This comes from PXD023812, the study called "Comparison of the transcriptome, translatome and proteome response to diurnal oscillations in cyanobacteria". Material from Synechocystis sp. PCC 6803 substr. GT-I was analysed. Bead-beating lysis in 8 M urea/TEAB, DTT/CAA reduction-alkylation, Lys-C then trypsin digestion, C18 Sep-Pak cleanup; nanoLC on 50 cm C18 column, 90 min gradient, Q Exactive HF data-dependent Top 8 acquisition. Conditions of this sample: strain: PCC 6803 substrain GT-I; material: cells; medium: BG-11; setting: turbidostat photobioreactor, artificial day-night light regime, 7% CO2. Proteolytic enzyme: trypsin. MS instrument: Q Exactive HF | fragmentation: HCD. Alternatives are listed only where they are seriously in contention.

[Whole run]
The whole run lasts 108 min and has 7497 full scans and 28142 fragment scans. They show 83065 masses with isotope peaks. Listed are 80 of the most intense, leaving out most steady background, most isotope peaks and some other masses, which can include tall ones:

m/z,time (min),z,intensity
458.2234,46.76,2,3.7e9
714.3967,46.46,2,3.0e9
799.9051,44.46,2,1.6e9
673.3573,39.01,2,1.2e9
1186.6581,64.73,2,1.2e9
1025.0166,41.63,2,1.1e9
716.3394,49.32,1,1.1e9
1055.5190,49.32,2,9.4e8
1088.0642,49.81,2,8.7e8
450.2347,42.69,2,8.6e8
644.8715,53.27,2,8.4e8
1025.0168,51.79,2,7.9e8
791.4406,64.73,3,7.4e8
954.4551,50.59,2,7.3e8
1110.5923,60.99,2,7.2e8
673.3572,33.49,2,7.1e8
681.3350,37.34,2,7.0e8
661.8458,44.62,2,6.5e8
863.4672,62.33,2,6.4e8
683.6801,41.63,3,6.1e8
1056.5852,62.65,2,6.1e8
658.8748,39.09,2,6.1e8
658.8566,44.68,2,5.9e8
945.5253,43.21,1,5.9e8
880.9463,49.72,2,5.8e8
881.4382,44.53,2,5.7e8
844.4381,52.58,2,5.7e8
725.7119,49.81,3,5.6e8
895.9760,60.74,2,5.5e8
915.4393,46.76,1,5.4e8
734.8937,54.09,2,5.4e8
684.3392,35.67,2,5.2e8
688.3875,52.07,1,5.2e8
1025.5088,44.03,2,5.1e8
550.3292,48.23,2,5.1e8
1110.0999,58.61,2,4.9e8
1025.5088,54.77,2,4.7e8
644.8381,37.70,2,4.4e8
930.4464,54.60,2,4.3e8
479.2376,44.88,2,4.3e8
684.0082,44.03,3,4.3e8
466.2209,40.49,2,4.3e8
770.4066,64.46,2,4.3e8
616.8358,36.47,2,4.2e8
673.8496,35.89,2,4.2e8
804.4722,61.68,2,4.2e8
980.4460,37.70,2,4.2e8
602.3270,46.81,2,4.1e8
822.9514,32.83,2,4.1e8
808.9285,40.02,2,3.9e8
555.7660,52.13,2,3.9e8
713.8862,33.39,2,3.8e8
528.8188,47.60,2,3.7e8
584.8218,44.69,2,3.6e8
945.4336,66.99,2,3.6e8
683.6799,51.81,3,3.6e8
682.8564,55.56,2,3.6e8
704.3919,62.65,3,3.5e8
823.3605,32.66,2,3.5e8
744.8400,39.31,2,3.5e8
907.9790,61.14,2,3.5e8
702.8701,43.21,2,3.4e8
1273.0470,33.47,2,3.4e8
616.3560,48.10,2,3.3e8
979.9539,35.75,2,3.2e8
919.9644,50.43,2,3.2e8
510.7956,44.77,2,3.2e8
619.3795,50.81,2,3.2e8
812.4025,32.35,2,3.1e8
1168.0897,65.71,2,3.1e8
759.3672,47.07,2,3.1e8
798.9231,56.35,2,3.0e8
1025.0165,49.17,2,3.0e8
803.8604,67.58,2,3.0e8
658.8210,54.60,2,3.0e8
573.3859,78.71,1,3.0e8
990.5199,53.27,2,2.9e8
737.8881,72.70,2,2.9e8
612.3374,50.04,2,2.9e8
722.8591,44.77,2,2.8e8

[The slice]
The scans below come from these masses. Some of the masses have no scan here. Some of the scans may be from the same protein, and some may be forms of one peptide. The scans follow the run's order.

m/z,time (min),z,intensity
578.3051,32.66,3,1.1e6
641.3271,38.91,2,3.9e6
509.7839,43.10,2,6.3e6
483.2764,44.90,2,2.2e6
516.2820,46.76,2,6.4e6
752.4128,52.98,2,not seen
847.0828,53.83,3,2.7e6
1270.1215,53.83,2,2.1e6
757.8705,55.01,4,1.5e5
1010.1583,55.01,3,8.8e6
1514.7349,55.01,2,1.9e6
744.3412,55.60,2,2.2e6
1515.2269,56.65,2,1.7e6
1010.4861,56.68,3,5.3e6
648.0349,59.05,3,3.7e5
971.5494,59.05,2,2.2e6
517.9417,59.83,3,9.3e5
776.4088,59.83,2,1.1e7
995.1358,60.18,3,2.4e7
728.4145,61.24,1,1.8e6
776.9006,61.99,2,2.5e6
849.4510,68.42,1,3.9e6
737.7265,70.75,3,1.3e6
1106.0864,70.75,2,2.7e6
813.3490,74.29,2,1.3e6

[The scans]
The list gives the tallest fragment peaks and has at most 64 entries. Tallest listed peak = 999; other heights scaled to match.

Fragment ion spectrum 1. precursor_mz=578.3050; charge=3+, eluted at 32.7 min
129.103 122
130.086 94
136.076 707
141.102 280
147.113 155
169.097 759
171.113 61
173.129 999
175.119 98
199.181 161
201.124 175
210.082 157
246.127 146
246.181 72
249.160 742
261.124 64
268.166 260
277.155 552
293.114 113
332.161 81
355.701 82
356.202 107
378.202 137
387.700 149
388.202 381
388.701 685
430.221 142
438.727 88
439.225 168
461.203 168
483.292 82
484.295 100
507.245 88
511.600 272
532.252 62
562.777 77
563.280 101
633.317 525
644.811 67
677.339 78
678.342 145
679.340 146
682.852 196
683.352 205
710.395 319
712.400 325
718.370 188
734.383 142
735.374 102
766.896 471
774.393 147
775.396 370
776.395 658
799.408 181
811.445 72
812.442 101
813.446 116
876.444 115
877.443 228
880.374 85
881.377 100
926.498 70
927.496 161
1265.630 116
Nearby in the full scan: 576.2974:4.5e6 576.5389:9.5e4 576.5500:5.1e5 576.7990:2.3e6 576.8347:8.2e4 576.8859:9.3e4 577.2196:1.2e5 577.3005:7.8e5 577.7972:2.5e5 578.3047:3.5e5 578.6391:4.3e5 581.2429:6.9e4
What each peak is: [(147.11, "y1+"), (246.18, "y2+"), (734.38, "y6+"), (1265.63, "y10+"), (633.32, "y10++"), (682.85, "y11++"), (718.37, "y12++"), (766.90, "y13++"), (511.60, "y13+++"), (201.12, "b2+"), (129.10, "y1-H2O+"), (130.09, "y1-NH3+"), (173.13, "a2+"), (268.17, "int VPA"), (532.25, "int PYRD"), (136.08, "imm. Y"), (683.35, "y11++ iso1")]
Candidates:
  TVPAVPYRDPNNYVK (99%)
Protein: cysteine synthase (cysM, P72662)

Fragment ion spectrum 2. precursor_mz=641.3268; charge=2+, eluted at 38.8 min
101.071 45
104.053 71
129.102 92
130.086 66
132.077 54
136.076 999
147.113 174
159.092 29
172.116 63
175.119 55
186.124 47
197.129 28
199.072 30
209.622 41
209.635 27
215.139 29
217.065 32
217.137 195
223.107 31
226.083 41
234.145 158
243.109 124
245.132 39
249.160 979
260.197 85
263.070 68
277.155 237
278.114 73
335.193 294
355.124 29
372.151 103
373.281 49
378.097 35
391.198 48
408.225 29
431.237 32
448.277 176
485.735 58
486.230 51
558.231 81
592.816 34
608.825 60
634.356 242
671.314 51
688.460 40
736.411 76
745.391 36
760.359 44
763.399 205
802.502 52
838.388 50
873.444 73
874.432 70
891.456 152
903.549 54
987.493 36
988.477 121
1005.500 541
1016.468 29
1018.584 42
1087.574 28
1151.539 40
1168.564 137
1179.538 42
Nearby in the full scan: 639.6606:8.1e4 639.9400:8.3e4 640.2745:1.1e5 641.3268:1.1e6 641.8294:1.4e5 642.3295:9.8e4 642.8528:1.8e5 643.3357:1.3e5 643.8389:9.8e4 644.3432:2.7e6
What each peak is: [(147.11, "y1+"), (234.15, "y2+"), (335.19, "y3+"), (448.28, "y4+"), (634.36, "y5+"), (763.40, "y6+"), (891.46, "y7+"), (1005.50, "y8+"), (1168.56, "y9+"), (277.16, "b2+"), (391.20, "b3+"), (129.10, "y1-H2O+"), (130.09, "y1-NH3+"), (745.39, "y6-H2O+"), (873.44, "y7-H2O+"), (874.43, "y7-NH3+"), (987.49, "y8-H2O+"), (988.48, "y8-NH3+"), (1151.54, "y9-NH3+"), (249.16, "a2+"), (197.13, "int LT-H2O"), (215.14, "int LT"), (243.11, "int NQ"), (278.11, "int YN"), (372.15, "int NQE"), (558.23, "int NQEW"), (101.07, "imm. Q"), (136.08, "imm. Y"), (159.09, "imm. W")]
Candidates:
  LYNQEWLTSK (99%)
Protein: cysteine synthase (cysM, P72662)
Probably mixed in: M[Oxidation]DDTNTTLLLK/2 at m/z 640.82, with y2+ 260.20, b2+ 263.07, y3+ 373.28, b3+ 378.10, y6+ 688.46, y7+ 802.50, y8+ 903.55, y9+ 1018.58

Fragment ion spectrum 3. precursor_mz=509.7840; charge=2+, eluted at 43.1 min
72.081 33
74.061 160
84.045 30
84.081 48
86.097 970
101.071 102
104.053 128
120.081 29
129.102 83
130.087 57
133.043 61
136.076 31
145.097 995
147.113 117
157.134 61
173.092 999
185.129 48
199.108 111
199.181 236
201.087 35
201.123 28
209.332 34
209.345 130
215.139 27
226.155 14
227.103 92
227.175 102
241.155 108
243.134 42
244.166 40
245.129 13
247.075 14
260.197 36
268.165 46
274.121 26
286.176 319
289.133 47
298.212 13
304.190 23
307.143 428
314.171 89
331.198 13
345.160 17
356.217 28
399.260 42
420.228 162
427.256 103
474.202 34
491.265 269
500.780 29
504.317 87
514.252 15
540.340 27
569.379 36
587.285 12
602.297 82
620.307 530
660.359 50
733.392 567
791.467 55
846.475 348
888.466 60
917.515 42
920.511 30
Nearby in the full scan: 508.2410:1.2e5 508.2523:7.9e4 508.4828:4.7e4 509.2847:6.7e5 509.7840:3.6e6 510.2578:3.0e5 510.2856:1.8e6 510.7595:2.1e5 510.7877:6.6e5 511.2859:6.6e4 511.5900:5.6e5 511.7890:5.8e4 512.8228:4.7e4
What each peak is: [(147.11, "y1+"), (307.14, "y2+"), (420.23, "y3+"), (491.27, "y4+"), (620.31, "y5+"), (733.39, "y6+"), (846.48, "y7+"), (917.52, "y8+"), (173.09, "b2+"), (286.18, "b3+"), (399.26, "b4+"), (129.10, "y1-H2O+"), (130.09, "y1-NH3+"), (289.13, "y2-H2O+"), (602.30, "y5-H2O+"), (268.17, "b3-H2O+"), (74.06, "a1+"), (145.10, "a2+"), (500.78, "precursor-H2O++"), (157.13, "int AL-CO"), (185.13, "int AL"), (199.18, "int LL-CO"), (201.09, "int EA"), (215.14, "int LE-CO"), (227.18, "int LL"), (243.13, "int LE"), (274.12, "int LC[Carbamidomethyl]"), (298.21, "int ALL"), (314.17, "int LEA"), (345.16, "int ALC[Carbamidomethyl]"), (356.22, "int LLE"), (427.26, "int ALLE"), (474.20, "int EALC[Carbamidomethyl]"), (84.05, "imm. E-H2O"), (84.08, "imm. K-NH3"), (86.10, "imm. L/I"), (133.04, "imm. C(cam)")]
Candidates:
  TALLEALC[Carbamidomethyl]K (99%)
Protein: Urease accessory protein UreG (ureG, P72955)

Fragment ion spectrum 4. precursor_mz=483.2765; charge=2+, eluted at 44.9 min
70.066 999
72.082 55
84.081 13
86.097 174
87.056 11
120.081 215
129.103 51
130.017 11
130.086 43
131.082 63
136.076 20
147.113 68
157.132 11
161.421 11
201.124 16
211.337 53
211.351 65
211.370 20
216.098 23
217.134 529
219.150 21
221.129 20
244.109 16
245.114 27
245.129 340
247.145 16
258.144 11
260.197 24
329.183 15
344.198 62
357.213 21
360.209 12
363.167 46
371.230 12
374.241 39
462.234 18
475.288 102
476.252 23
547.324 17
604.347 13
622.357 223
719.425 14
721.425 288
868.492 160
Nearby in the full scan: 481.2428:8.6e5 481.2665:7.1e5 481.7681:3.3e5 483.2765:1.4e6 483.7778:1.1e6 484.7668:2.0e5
What each peak is: [(147.11, "y1+"), (260.20, "y2+"), (374.24, "y3+"), (475.29, "y4+"), (622.36, "y5+"), (721.43, "y6+"), (868.49, "y7+"), (245.13, "b2+"), (344.20, "b3+"), (129.10, "y1-H2O+"), (130.09, "y1-NH3+"), (357.21, "y3-NH3+"), (604.35, "y5-H2O+"), (217.13, "a2+"), (216.10, "int TN"), (219.15, "int FV-CO"), (247.15, "int FV"), (329.18, "int TNL"), (363.17, "int FTN"), (462.23, "int VFTN"), (476.25, "int FTNL"), (70.07, "imm. P"), (72.08, "imm. V"), (84.08, "imm. K-NH3"), (86.10, "imm. L/I"), (87.06, "imm. N"), (120.08, "imm. F")]
Candidates:
  PFVFTNLK (99%)
Protein: Urease accessory protein UreG (ureG, P72955)

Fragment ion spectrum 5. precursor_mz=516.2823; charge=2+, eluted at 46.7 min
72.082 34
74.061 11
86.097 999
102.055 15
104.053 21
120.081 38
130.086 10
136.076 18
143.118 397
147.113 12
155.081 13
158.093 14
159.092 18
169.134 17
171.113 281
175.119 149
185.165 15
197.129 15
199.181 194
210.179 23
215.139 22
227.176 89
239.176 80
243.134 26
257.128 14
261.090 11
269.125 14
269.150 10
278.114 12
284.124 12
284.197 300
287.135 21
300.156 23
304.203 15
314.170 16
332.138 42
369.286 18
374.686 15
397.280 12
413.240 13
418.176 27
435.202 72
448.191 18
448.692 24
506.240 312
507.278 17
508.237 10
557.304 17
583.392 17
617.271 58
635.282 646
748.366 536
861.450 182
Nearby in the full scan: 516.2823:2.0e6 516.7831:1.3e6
What each peak is: [(175.12, "y1+"), (435.20, "y3+"), (506.24, "y4+"), (635.28, "y5+"), (748.37, "y6+"), (374.69, "y6++"), (861.45, "y7+"), (171.11, "b2+"), (284.20, "b3+"), (397.28, "b4+"), (158.09, "y1-NH3+"), (287.14, "y2-NH3+"), (418.18, "y3-NH3+"), (617.27, "y5-H2O+"), (143.12, "a2+"), (369.29, "a4+"), (507.28, "precursor-H2O++"), (199.18, "int LL-CO"), (215.14, "int LE-CO"), (227.18, "int LL"), (243.13, "int LE"), (261.09, "int ME"), (314.17, "int LEA"), (86.10, "imm. L/I"), (102.06, "imm. E"), (104.05, "imm. M")]
Candidates:
  GLLLEAMER (99%)
Protein: Sll1628 protein (sll1628, P73719)

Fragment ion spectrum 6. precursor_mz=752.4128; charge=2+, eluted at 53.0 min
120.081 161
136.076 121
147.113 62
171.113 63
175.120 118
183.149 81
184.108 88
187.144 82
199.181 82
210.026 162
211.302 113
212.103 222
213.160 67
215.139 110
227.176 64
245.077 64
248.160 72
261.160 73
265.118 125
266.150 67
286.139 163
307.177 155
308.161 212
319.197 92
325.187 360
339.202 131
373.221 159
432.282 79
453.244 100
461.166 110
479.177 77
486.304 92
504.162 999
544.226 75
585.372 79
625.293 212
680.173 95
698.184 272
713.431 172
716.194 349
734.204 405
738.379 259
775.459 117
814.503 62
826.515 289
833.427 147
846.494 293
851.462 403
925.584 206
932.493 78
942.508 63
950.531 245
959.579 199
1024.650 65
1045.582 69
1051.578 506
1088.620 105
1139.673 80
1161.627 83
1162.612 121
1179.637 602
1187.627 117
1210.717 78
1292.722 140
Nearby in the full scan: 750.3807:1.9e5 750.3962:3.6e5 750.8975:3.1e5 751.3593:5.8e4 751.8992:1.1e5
What each peak is: [(175.12, "y1+"), (625.29, "y5+"), (738.38, "y6+"), (851.46, "y7+"), (950.53, "y8+"), (1051.58, "y9+"), (1179.64, "y10+"), (1292.72, "y11+"), (212.10, "b2+"), (325.19, "b3+"), (453.24, "b4+"), (1161.63, "y10-H2O+"), (1162.61, "y10-NH3+"), (307.18, "b3-H2O+"), (308.16, "b3-NH3+"), (184.11, "a2+"), (339.20, "int PLQ"), (136.08, "imm. Y")]
Candidates:
  NPLQTVLLSEYAR (99%)
Protein: Slr0397 protein (slr0397, P74427)

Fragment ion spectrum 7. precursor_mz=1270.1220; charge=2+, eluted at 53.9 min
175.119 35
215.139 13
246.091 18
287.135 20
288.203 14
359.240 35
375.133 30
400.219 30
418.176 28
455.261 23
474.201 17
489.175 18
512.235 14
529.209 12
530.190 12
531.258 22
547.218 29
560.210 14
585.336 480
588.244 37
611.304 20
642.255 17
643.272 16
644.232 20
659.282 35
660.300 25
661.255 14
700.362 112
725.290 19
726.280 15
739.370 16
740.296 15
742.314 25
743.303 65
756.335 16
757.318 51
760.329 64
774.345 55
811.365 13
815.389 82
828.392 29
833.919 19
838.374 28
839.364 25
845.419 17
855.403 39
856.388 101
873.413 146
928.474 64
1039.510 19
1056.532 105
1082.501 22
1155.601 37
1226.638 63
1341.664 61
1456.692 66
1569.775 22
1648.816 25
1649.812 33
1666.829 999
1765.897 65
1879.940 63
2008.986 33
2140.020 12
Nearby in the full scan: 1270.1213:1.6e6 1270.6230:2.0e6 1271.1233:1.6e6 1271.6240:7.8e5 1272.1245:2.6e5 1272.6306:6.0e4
What each peak is: [(175.12, "y1+"), (288.20, "y2+"), (359.24, "y3+"), (585.34, "y5+"), (700.36, "y6+"), (815.39, "y7+"), (928.47, "y8+"), (1056.53, "y9+"), (1155.60, "y10+"), (1226.64, "y11+"), (1341.66, "y12+"), (1456.69, "y13+"), (1569.78, "y14+"), (1666.83, "y15+"), (833.92, "y15++"), (1765.90, "y16+"), (1879.94, "y17+"), (2008.99, "y18+"), (2140.02, "y19+"), (215.14, "b2+"), (400.22, "b4+"), (531.26, "b5+"), (660.30, "b6+"), (774.35, "b7+"), (873.41, "b8+"), (1039.51, "y9-NH3+"), (1648.82, "y15-H2O+"), (1649.81, "y15-NH3+"), (643.27, "b6-NH3+"), (756.34, "b7-H2O+"), (757.32, "b7-NH3+"), (855.40, "b8-H2O+"), (856.39, "b8-NH3+"), (845.42, "a8+"), (246.09, "int NM"), (287.14, "int TAN"), (375.13, "int NME"), (418.18, "int TANM"), (474.20, "int MENV"), (489.18, "int NMEN"), (512.24, "int PIDDA"), (611.30, "int PIDDAV")]
Candidates:
  ITANMENVPIDDAVQIDDPEALR (99%)
Protein: cysteine synthase (cysM, P72662)

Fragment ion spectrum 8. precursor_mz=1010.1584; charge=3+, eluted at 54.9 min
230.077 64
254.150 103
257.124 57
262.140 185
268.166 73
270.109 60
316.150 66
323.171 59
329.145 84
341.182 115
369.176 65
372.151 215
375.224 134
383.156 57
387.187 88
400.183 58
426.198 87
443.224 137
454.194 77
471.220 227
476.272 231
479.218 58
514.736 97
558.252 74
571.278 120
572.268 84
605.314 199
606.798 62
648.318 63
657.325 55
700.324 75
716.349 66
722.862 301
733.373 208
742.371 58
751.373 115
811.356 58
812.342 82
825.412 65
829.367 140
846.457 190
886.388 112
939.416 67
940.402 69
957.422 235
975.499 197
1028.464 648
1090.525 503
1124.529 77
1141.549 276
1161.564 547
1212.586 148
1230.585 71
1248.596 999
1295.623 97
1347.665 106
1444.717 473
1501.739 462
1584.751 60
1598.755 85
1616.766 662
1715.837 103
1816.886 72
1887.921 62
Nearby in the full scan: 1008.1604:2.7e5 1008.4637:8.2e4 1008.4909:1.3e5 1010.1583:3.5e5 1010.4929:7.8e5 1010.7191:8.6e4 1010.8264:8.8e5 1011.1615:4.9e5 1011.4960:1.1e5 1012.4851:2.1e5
What each peak is: [(262.14, "y2+"), (375.22, "y3+"), (476.27, "y4+"), (605.31, "y5+"), (733.37, "y6+"), (846.46, "y7+"), (975.50, "y8+"), (1090.53, "y9+"), (1161.56, "y10+"), (1248.60, "y11+"), (1347.67, "y12+"), (1444.72, "y13+"), (722.86, "y13++"), (1501.74, "y14+"), (751.37, "y14++"), (1616.77, "y15+"), (1715.84, "y16+"), (1816.89, "y17+"), (1887.92, "y18+"), (257.12, "b3+"), (372.15, "b4+"), (471.22, "b5+"), (572.27, "b6+"), (700.32, "b7+"), (829.37, "b8+"), (886.39, "b9+"), (957.42, "b10+"), (1028.46, "b11+"), (1141.55, "b12+"), (1212.59, "b13+"), (1584.75, "b17+"), (716.35, "y6-NH3+"), (1230.59, "y11-H2O+"), (742.37, "y14-H2O++"), (1598.76, "y15-H2O+"), (454.19, "b5-NH3+"), (811.36, "b8-H2O+"), (812.34, "b8-NH3+"), (939.42, "b10-H2O+"), (940.40, "b10-NH3+"), (1124.53, "b12-NH3+"), (1295.62, "b14-H2O+"), (443.22, "a5+"), (230.08, "int ND"), (254.15, "int GPV"), (270.11, "int DGP"), (316.15, "int DVT"), (329.15, "int NDV"), (341.18, "int GPVS"), (369.18, "int VDGP"), (387.19, "int ATVD"), (400.18, "int ANDV")]
Candidates:
  AANDVTQEGAAIATVDGPVSADELQETLDK (99%)
Protein: Thylakoid protein sll1769 (sll1769, P73628)

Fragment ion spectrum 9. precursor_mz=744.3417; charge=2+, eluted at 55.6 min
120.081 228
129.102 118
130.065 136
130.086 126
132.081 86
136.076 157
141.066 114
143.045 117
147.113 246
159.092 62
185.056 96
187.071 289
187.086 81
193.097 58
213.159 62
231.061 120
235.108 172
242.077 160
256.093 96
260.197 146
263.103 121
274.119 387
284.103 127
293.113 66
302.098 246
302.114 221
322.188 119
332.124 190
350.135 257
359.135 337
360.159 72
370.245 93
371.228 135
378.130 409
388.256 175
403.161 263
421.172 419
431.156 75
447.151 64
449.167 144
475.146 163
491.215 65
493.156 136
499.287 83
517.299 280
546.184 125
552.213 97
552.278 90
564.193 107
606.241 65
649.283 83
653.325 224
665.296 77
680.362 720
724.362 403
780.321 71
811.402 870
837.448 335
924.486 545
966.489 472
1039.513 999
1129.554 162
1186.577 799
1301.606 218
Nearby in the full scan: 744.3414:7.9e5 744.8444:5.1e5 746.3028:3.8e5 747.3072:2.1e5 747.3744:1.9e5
What each peak is: [(322.19, "y2+"), (552.28, "y4+"), (653.33, "y5+"), (724.36, "y6+"), (837.45, "y7+"), (966.49, "y8+"), (1129.55, "y9+"), (1186.58, "y10+"), (302.11, "b2+"), (359.14, "b3+"), (284.10, "b2-H2O+"), (274.12, "a2+"), (332.12, "int GYE-H2O"), (350.14, "int GYE"), (120.08, "imm. F"), (136.08, "imm. Y"), (159.09, "imm. W")]
Candidates:
  DWGYELATTEFR (99%)
Protein: Isocitrate dehydrogenase [NADP] (icd, P80046)

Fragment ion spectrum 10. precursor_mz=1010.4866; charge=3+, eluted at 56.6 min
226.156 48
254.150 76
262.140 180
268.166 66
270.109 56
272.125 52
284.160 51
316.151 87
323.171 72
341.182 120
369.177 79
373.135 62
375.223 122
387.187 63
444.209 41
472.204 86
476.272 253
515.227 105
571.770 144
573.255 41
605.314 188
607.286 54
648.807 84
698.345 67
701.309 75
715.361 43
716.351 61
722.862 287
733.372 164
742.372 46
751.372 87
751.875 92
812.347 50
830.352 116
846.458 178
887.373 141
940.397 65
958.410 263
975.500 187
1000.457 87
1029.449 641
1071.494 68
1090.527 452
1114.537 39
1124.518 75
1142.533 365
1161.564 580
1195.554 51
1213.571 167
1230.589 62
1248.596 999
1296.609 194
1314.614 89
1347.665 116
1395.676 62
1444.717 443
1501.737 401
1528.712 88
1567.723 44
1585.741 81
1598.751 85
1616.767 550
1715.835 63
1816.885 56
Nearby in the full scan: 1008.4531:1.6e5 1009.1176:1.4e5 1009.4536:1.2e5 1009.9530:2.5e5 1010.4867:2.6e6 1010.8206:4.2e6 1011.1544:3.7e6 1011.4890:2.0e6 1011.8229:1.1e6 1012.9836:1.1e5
Compared with scan 8, the neutral mass is about 0.98 Da heavier. The peaks in common include scan 8's y12+, y13+, y13++, y14+, y14++, y15+, y16+ and y17+. Moved by the same mass: that scan's b4+ to 373.14, b5+ to 472.20, b6+ to 573.26, b7+ to 701.31, b8+ to 830.35.
What each peak is: [(262.14, "y2+"), (375.22, "y3+"), (476.27, "y4+"), (605.31, "y5+"), (733.37, "y6+"), (846.46, "y7+"), (975.50, "y8+"), (1090.53, "y9+"), (1161.56, "y10+"), (1248.60, "y11+"), (1347.67, "y12+"), (1444.72, "y13+"), (722.86, "y13++"), (1501.74, "y14+"), (751.37, "y14++"), (1616.77, "y15+"), (1715.84, "y16+"), (1816.89, "y17+"), (373.14, "b4+"), (472.20, "b5+"), (573.26, "b6+"), (701.31, "b7+"), (830.35, "b8+"), (887.37, "b9+"), (958.41, "b10+"), (1029.45, "b11+"), (1142.53, "b12+"), (1213.57, "b13+"), (1314.61, "b14+"), (1528.71, "b16+"), (1585.74, "b17+"), (715.36, "y6-H2O+"), (716.35, "y6-NH3+"), (1230.59, "y11-H2O+"), (742.37, "y14-H2O++"), (1598.75, "y15-H2O+"), (812.35, "b8-H2O+"), (940.40, "b10-H2O+"), (1124.52, "b12-H2O+"), (1195.55, "b13-H2O+"), (1296.61, "b14-H2O+"), (1395.68, "b15-H2O+"), (1567.72, "b17-H2O+"), (444.21, "a5+"), (1114.54, "a12+"), (254.15, "int GPV"), (270.11, "int DGP"), (272.13, "int VDG"), (284.16, "int PVS"), (316.15, "int DVT"), (341.18, "int GPVS"), (369.18, "int VDGP"), (387.19, "int ATVD"), (751.88, "y14++ iso1")]
Candidates:
  AAN[Deamidated]DVTQEGAAIATVDGPVSADELQETLDK (95%)
Protein: Thylakoid protein sll1769 (sll1769, P73628)

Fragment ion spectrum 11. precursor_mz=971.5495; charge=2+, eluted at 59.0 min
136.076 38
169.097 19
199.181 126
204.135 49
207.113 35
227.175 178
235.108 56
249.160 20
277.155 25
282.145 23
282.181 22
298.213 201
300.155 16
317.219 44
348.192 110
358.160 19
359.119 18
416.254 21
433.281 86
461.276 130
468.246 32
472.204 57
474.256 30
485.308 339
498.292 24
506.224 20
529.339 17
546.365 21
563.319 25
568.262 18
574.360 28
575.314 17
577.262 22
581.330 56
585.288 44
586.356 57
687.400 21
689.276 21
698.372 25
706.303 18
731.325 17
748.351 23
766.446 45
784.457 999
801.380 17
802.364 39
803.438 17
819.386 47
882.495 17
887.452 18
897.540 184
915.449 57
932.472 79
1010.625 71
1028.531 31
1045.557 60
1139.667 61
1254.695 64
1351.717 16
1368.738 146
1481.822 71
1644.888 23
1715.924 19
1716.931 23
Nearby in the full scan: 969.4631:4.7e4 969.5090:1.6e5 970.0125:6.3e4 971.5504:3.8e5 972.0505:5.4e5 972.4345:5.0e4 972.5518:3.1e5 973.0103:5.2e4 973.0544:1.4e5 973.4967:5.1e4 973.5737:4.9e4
What each peak is: [(204.14, "y2+"), (317.22, "y3+"), (485.31, "y5+"), (586.36, "y6+"), (687.40, "y7+"), (784.46, "y8+"), (897.54, "y9+"), (1010.63, "y10+"), (1139.67, "y11+"), (1254.70, "y12+"), (1368.74, "y13+"), (1481.82, "y14+"), (1644.89, "y15+"), (1715.92, "y16+"), (227.18, "b2+"), (298.21, "b3+"), (461.28, "b4+"), (574.36, "b5+"), (803.44, "b7+"), (932.47, "b8+"), (1045.56, "b9+"), (766.45, "y8-H2O+"), (1351.72, "y13-NH3+"), (915.45, "b8-NH3+"), (1028.53, "b9-NH3+"), (199.18, "a2+"), (433.28, "a4+"), (546.37, "a5+"), (169.10, "int PA"), (207.11, "int AY-CO"), (235.11, "int AY"), (249.16, "int YL-CO"), (277.16, "int YL"), (282.15, "int PTT-H2O"), (282.18, "int PAL"), (300.16, "int PTT"), (348.19, "int IAY"), (358.16, "int DEL"), (359.12, "int NDE"), (468.25, "int PTTPA"), (472.20, "int LNDE"), (506.22, "int YLND"), (581.33, "int PTTPAL"), (136.08, "imm. Y"), (1716.93, "y16+ iso1")]
Candidates:
  LIAYLNDELIPTTPALGK (99%)
Protein: Isocitrate dehydrogenase [NADP] (icd, P80046)

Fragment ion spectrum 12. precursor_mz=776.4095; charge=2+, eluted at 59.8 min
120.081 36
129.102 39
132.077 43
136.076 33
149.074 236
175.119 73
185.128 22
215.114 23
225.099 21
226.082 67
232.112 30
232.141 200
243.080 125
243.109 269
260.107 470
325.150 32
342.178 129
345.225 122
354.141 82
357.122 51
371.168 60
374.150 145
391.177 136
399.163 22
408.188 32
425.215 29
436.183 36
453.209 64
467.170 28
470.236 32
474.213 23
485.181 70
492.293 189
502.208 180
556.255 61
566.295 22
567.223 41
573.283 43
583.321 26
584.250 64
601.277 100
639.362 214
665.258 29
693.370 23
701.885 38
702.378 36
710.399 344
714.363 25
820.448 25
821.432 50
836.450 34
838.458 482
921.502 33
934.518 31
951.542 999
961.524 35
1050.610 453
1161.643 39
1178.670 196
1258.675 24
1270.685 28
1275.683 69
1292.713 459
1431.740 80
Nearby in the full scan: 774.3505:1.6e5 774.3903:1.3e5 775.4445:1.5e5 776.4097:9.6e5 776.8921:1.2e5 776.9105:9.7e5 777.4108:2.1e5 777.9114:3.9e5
What each peak is: [(175.12, "y1+"), (232.14, "y2+"), (345.23, "y3+"), (492.29, "y4+"), (639.36, "y5+"), (710.40, "y6+"), (838.46, "y7+"), (951.54, "y8+"), (1050.61, "y9+"), (1178.67, "y10+"), (1292.71, "y11+"), (260.11, "b2+"), (374.15, "b3+"), (502.21, "b4+"), (601.28, "b5+"), (714.36, "b6+"), (215.11, "y2-NH3+"), (693.37, "y6-NH3+"), (821.43, "y7-NH3+"), (934.52, "y8-NH3+"), (1161.64, "y10-NH3+"), (1275.68, "y11-NH3+"), (702.38, "y12-NH3++"), (243.08, "b2-NH3+"), (357.12, "b3-NH3+"), (485.18, "b4-NH3+"), (584.25, "b5-NH3+"), (232.11, "a2+"), (474.21, "a4+"), (573.28, "a5+"), (243.11, "int QN"), (342.18, "int NQV"), (371.17, "int QNQ"), (470.24, "int QNQV"), (120.08, "imm. F")]
Candidates:
  MQNQVLQAFFLGR (99%)
Protein: Thylakoid protein sll1769 (sll1769, P73628)

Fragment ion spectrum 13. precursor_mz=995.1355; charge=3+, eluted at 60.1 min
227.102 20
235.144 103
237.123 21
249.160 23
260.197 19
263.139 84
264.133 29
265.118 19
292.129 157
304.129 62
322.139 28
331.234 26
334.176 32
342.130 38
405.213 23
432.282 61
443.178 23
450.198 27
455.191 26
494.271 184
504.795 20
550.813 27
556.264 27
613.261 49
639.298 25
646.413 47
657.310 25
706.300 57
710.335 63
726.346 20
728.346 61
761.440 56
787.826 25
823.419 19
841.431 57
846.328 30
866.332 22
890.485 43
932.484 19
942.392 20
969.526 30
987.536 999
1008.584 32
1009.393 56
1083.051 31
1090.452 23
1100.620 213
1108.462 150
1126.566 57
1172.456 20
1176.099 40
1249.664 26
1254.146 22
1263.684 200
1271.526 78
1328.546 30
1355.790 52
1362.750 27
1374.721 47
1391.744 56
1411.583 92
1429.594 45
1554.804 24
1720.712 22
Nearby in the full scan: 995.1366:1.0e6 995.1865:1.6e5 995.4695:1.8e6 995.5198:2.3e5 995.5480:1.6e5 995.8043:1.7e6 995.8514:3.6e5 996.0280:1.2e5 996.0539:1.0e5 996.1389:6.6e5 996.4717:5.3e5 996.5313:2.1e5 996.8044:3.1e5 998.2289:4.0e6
What each peak is: nothing assigned
Candidates: no confident match

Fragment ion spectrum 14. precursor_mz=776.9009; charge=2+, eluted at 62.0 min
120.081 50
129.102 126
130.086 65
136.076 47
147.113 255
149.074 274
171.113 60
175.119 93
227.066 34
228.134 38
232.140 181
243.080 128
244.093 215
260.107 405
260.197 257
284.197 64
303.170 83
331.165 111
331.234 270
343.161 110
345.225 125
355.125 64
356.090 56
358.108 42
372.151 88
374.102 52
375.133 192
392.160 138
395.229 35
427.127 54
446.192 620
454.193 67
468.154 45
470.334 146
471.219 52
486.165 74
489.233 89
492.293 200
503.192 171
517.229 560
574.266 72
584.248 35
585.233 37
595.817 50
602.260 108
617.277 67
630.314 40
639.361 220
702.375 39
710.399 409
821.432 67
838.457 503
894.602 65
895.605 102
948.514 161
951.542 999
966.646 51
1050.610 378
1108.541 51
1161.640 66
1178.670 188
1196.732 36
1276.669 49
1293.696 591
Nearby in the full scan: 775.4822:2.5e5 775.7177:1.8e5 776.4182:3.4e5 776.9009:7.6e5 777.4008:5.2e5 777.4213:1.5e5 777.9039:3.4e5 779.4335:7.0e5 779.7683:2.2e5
Relative to scan 12, this peptide measures about 0.98 Da heavier. Recurring here: that scan's y3+, y4+, y5+, y6+, y7+, y8+, y9+ and y10+. Shifted by that mass: that scan's b3+ to 375.13, b4+ to 503.19, b5+ to 602.26, y11+ to 1293.70.
What each peak is: [(175.12, "y1+"), (232.14, "y2+"), (345.23, "y3+"), (492.29, "y4+"), (639.36, "y5+"), (710.40, "y6+"), (838.46, "y7+"), (951.54, "y8+"), (1050.61, "y9+"), (1178.67, "y10+"), (1293.70, "y11+"), (260.11, "b2+"), (375.13, "b3+"), (503.19, "b4+"), (602.26, "b5+"), (821.43, "y7-NH3+"), (1161.64, "y10-NH3+"), (1276.67, "y11-NH3+"), (243.08, "b2-NH3+"), (358.11, "b3-NH3+"), (486.17, "b4-NH3+"), (584.25, "b5-H2O+"), (585.23, "b5-NH3+"), (574.27, "a5+"), (171.11, "int LG"), (228.13, "int QV"), (244.09, "int QN[Deamidated]"), (343.16, "int N[Deamidated]QV"), (372.15, "int QN[Deamidated]Q"), (471.22, "int QN[Deamidated]QV"), (120.08, "imm. F")]
Candidates:
  MQN[Deamidated]QVLQAFFLGR (99%)
Protein: Thylakoid protein sll1769 (sll1769, P73628)

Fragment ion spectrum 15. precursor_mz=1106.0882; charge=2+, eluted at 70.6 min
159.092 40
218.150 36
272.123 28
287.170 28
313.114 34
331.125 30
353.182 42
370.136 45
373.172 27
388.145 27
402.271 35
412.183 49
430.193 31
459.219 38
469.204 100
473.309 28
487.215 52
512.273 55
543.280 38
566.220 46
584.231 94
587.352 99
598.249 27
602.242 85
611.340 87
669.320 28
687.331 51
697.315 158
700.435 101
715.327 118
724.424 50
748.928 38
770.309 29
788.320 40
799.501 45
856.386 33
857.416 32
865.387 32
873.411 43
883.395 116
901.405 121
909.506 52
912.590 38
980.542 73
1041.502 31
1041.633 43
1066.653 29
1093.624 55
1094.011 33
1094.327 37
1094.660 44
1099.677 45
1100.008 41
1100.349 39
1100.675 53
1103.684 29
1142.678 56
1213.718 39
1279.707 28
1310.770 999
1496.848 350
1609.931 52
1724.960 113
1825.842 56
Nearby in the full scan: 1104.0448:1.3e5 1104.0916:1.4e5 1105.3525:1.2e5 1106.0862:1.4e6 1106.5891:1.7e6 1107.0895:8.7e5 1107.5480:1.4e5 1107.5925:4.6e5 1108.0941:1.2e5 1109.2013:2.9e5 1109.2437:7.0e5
What each peak is: [(218.15, "y2+"), (402.27, "y4+"), (473.31, "y5+"), (587.35, "y6+"), (700.44, "y7+"), (799.50, "y8+"), (912.59, "y9+"), (1041.63, "y10+"), (1142.68, "y11+"), (1213.72, "y12+"), (1310.77, "y13+"), (1496.85, "y14+"), (748.93, "y14++"), (1609.93, "y15+"), (1724.96, "y16+"), (331.13, "b4+"), (388.15, "b5+"), (487.22, "b6+"), (602.24, "b7+"), (715.33, "b8+"), (901.41, "b9+"), (313.11, "b4-H2O+"), (370.14, "b5-H2O+"), (469.20, "b6-H2O+"), (584.23, "b7-H2O+"), (697.32, "b8-H2O+"), (883.40, "b9-H2O+"), (459.22, "a6+"), (687.33, "a8+"), (873.41, "a9+"), (272.12, "int GVD"), (373.17, "int TGVD"), (512.27, "int PATEL"), (611.34, "int PATELV"), (159.09, "imm. W")]
Candidates:
  GDGTGVDIWPATELVINAAIAK (99%)
Protein: Isocitrate dehydrogenase [NADP] (icd, P80046)

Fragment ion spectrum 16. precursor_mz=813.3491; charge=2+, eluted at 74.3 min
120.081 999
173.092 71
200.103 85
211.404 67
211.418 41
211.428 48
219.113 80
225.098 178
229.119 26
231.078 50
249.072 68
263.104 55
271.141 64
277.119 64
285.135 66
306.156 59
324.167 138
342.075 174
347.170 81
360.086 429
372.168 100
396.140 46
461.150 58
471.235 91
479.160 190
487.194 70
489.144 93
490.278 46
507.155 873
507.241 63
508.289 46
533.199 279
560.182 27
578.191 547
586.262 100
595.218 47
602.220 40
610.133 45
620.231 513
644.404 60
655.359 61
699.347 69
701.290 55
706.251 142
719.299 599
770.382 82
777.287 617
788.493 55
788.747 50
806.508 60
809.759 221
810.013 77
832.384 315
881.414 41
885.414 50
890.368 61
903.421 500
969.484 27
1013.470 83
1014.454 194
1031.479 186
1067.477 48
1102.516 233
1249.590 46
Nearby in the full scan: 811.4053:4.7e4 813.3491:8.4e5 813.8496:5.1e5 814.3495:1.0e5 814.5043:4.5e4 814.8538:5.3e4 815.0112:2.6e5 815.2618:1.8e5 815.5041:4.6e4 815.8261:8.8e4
What each peak is: [(249.07, "y2+"), (396.14, "y3+"), (533.20, "y4+"), (620.23, "y5+"), (719.30, "y6+"), (832.38, "y7+"), (903.42, "y8+"), (1031.48, "y9+"), (1102.52, "y10+"), (1249.59, "y11+"), (595.22, "b5+"), (602.22, "y5-H2O+"), (701.29, "y6-H2O+"), (885.41, "y8-H2O+"), (1013.47, "y9-H2O+"), (1014.45, "y9-NH3+"), (507.24, "y9-H2O++"), (706.25, "b6-NH3+"), (777.29, "b7-NH3+"), (890.37, "b8-NH3+"), (200.10, "int AQ"), (219.11, "int FA"), (225.10, "int SH"), (263.10, "int FD"), (271.14, "int AQA"), (277.12, "int EF"), (285.14, "int HF"), (306.16, "int VSH-H2O"), (324.17, "int VSH"), (347.17, "int FAQ"), (372.17, "int SHF"), (471.24, "int VSHF"), (487.19, "int SHFD"), (120.08, "imm. F")]
Candidates:
  C[Carbamidomethyl]SEFAQAIVSHFDD (99%)
Protein: Isocitrate dehydrogenase [NADP] (icd, P80046)

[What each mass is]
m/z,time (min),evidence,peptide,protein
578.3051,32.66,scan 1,TVPAVPYRDPNNYVK,cysM
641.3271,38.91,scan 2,LYNQEWLTSK,cysM
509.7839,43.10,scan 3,TALLEALC[Carbamidomethyl]K,ureG
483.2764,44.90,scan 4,PFVFTNLK,ureG
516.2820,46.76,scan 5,GLLLEAMER,Sll1628 protein (P73719)
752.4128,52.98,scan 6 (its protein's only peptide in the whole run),NPLQTVLLSEYAR,Slr0397 protein (P74427) (rests on one peptide)
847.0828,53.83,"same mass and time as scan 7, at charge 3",ITANMENVPIDDAVQIDDPEALR,cysM
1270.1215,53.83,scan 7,ITANMENVPIDDAVQIDDPEALR,cysM
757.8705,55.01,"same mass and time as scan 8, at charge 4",AANDVTQEGAAIATVDGPVSADELQETLDK,sll1769
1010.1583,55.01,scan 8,AANDVTQEGAAIATVDGPVSADELQETLDK,sll1769
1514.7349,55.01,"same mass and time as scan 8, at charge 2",AANDVTQEGAAIATVDGPVSADELQETLDK,sll1769
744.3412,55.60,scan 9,DWGYELATTEFR,icd
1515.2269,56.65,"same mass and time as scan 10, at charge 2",AAN[Deamidated]DVTQEGAAIATVDGPVSADELQETLDK,sll1769
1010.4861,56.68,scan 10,AAN[Deamidated]DVTQEGAAIATVDGPVSADELQETLDK,sll1769
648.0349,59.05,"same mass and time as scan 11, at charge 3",LIAYLNDELIPTTPALGK,icd
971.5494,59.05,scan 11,LIAYLNDELIPTTPALGK,icd
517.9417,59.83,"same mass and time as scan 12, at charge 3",MQNQVLQAFFLGR,sll1769
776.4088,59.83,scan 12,MQNQVLQAFFLGR,sll1769
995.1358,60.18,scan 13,no label,-
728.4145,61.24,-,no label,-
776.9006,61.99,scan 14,MQN[Deamidated]QVLQAFFLGR,sll1769
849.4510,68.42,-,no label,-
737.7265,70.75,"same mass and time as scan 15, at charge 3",GDGTGVDIWPATELVINAAIAK,icd
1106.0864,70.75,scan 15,GDGTGVDIWPATELVINAAIAK,icd
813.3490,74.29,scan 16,C[Carbamidomethyl]SEFAQAIVSHFDD,icd

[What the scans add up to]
- Scans 1, 2 and 7: 3 peptides of cysteine synthase (cysM, P72662). These scans cover residues 115-129, 236-258 and 310-319 of its 325 residues.
- Scans 3 and 4: 2 peptides of Urease accessory protein UreG (ureG, P72955). These scans cover residues 19-27 and 176-183 of its 206 residues.
- Scans 8, 10, 12 and 14: 2 peptides of Thylakoid protein sll1769 (sll1769, P73628). These scans cover residues 1-13 and 56-85 of its 105 residues.
- Scans 9, 11, 15 and 16: 4 peptides of Isocitrate dehydrogenase [NADP] (icd, P80046). These scans cover residues 34-55, 175-192, 250-261 and 462-475 of its 475 residues.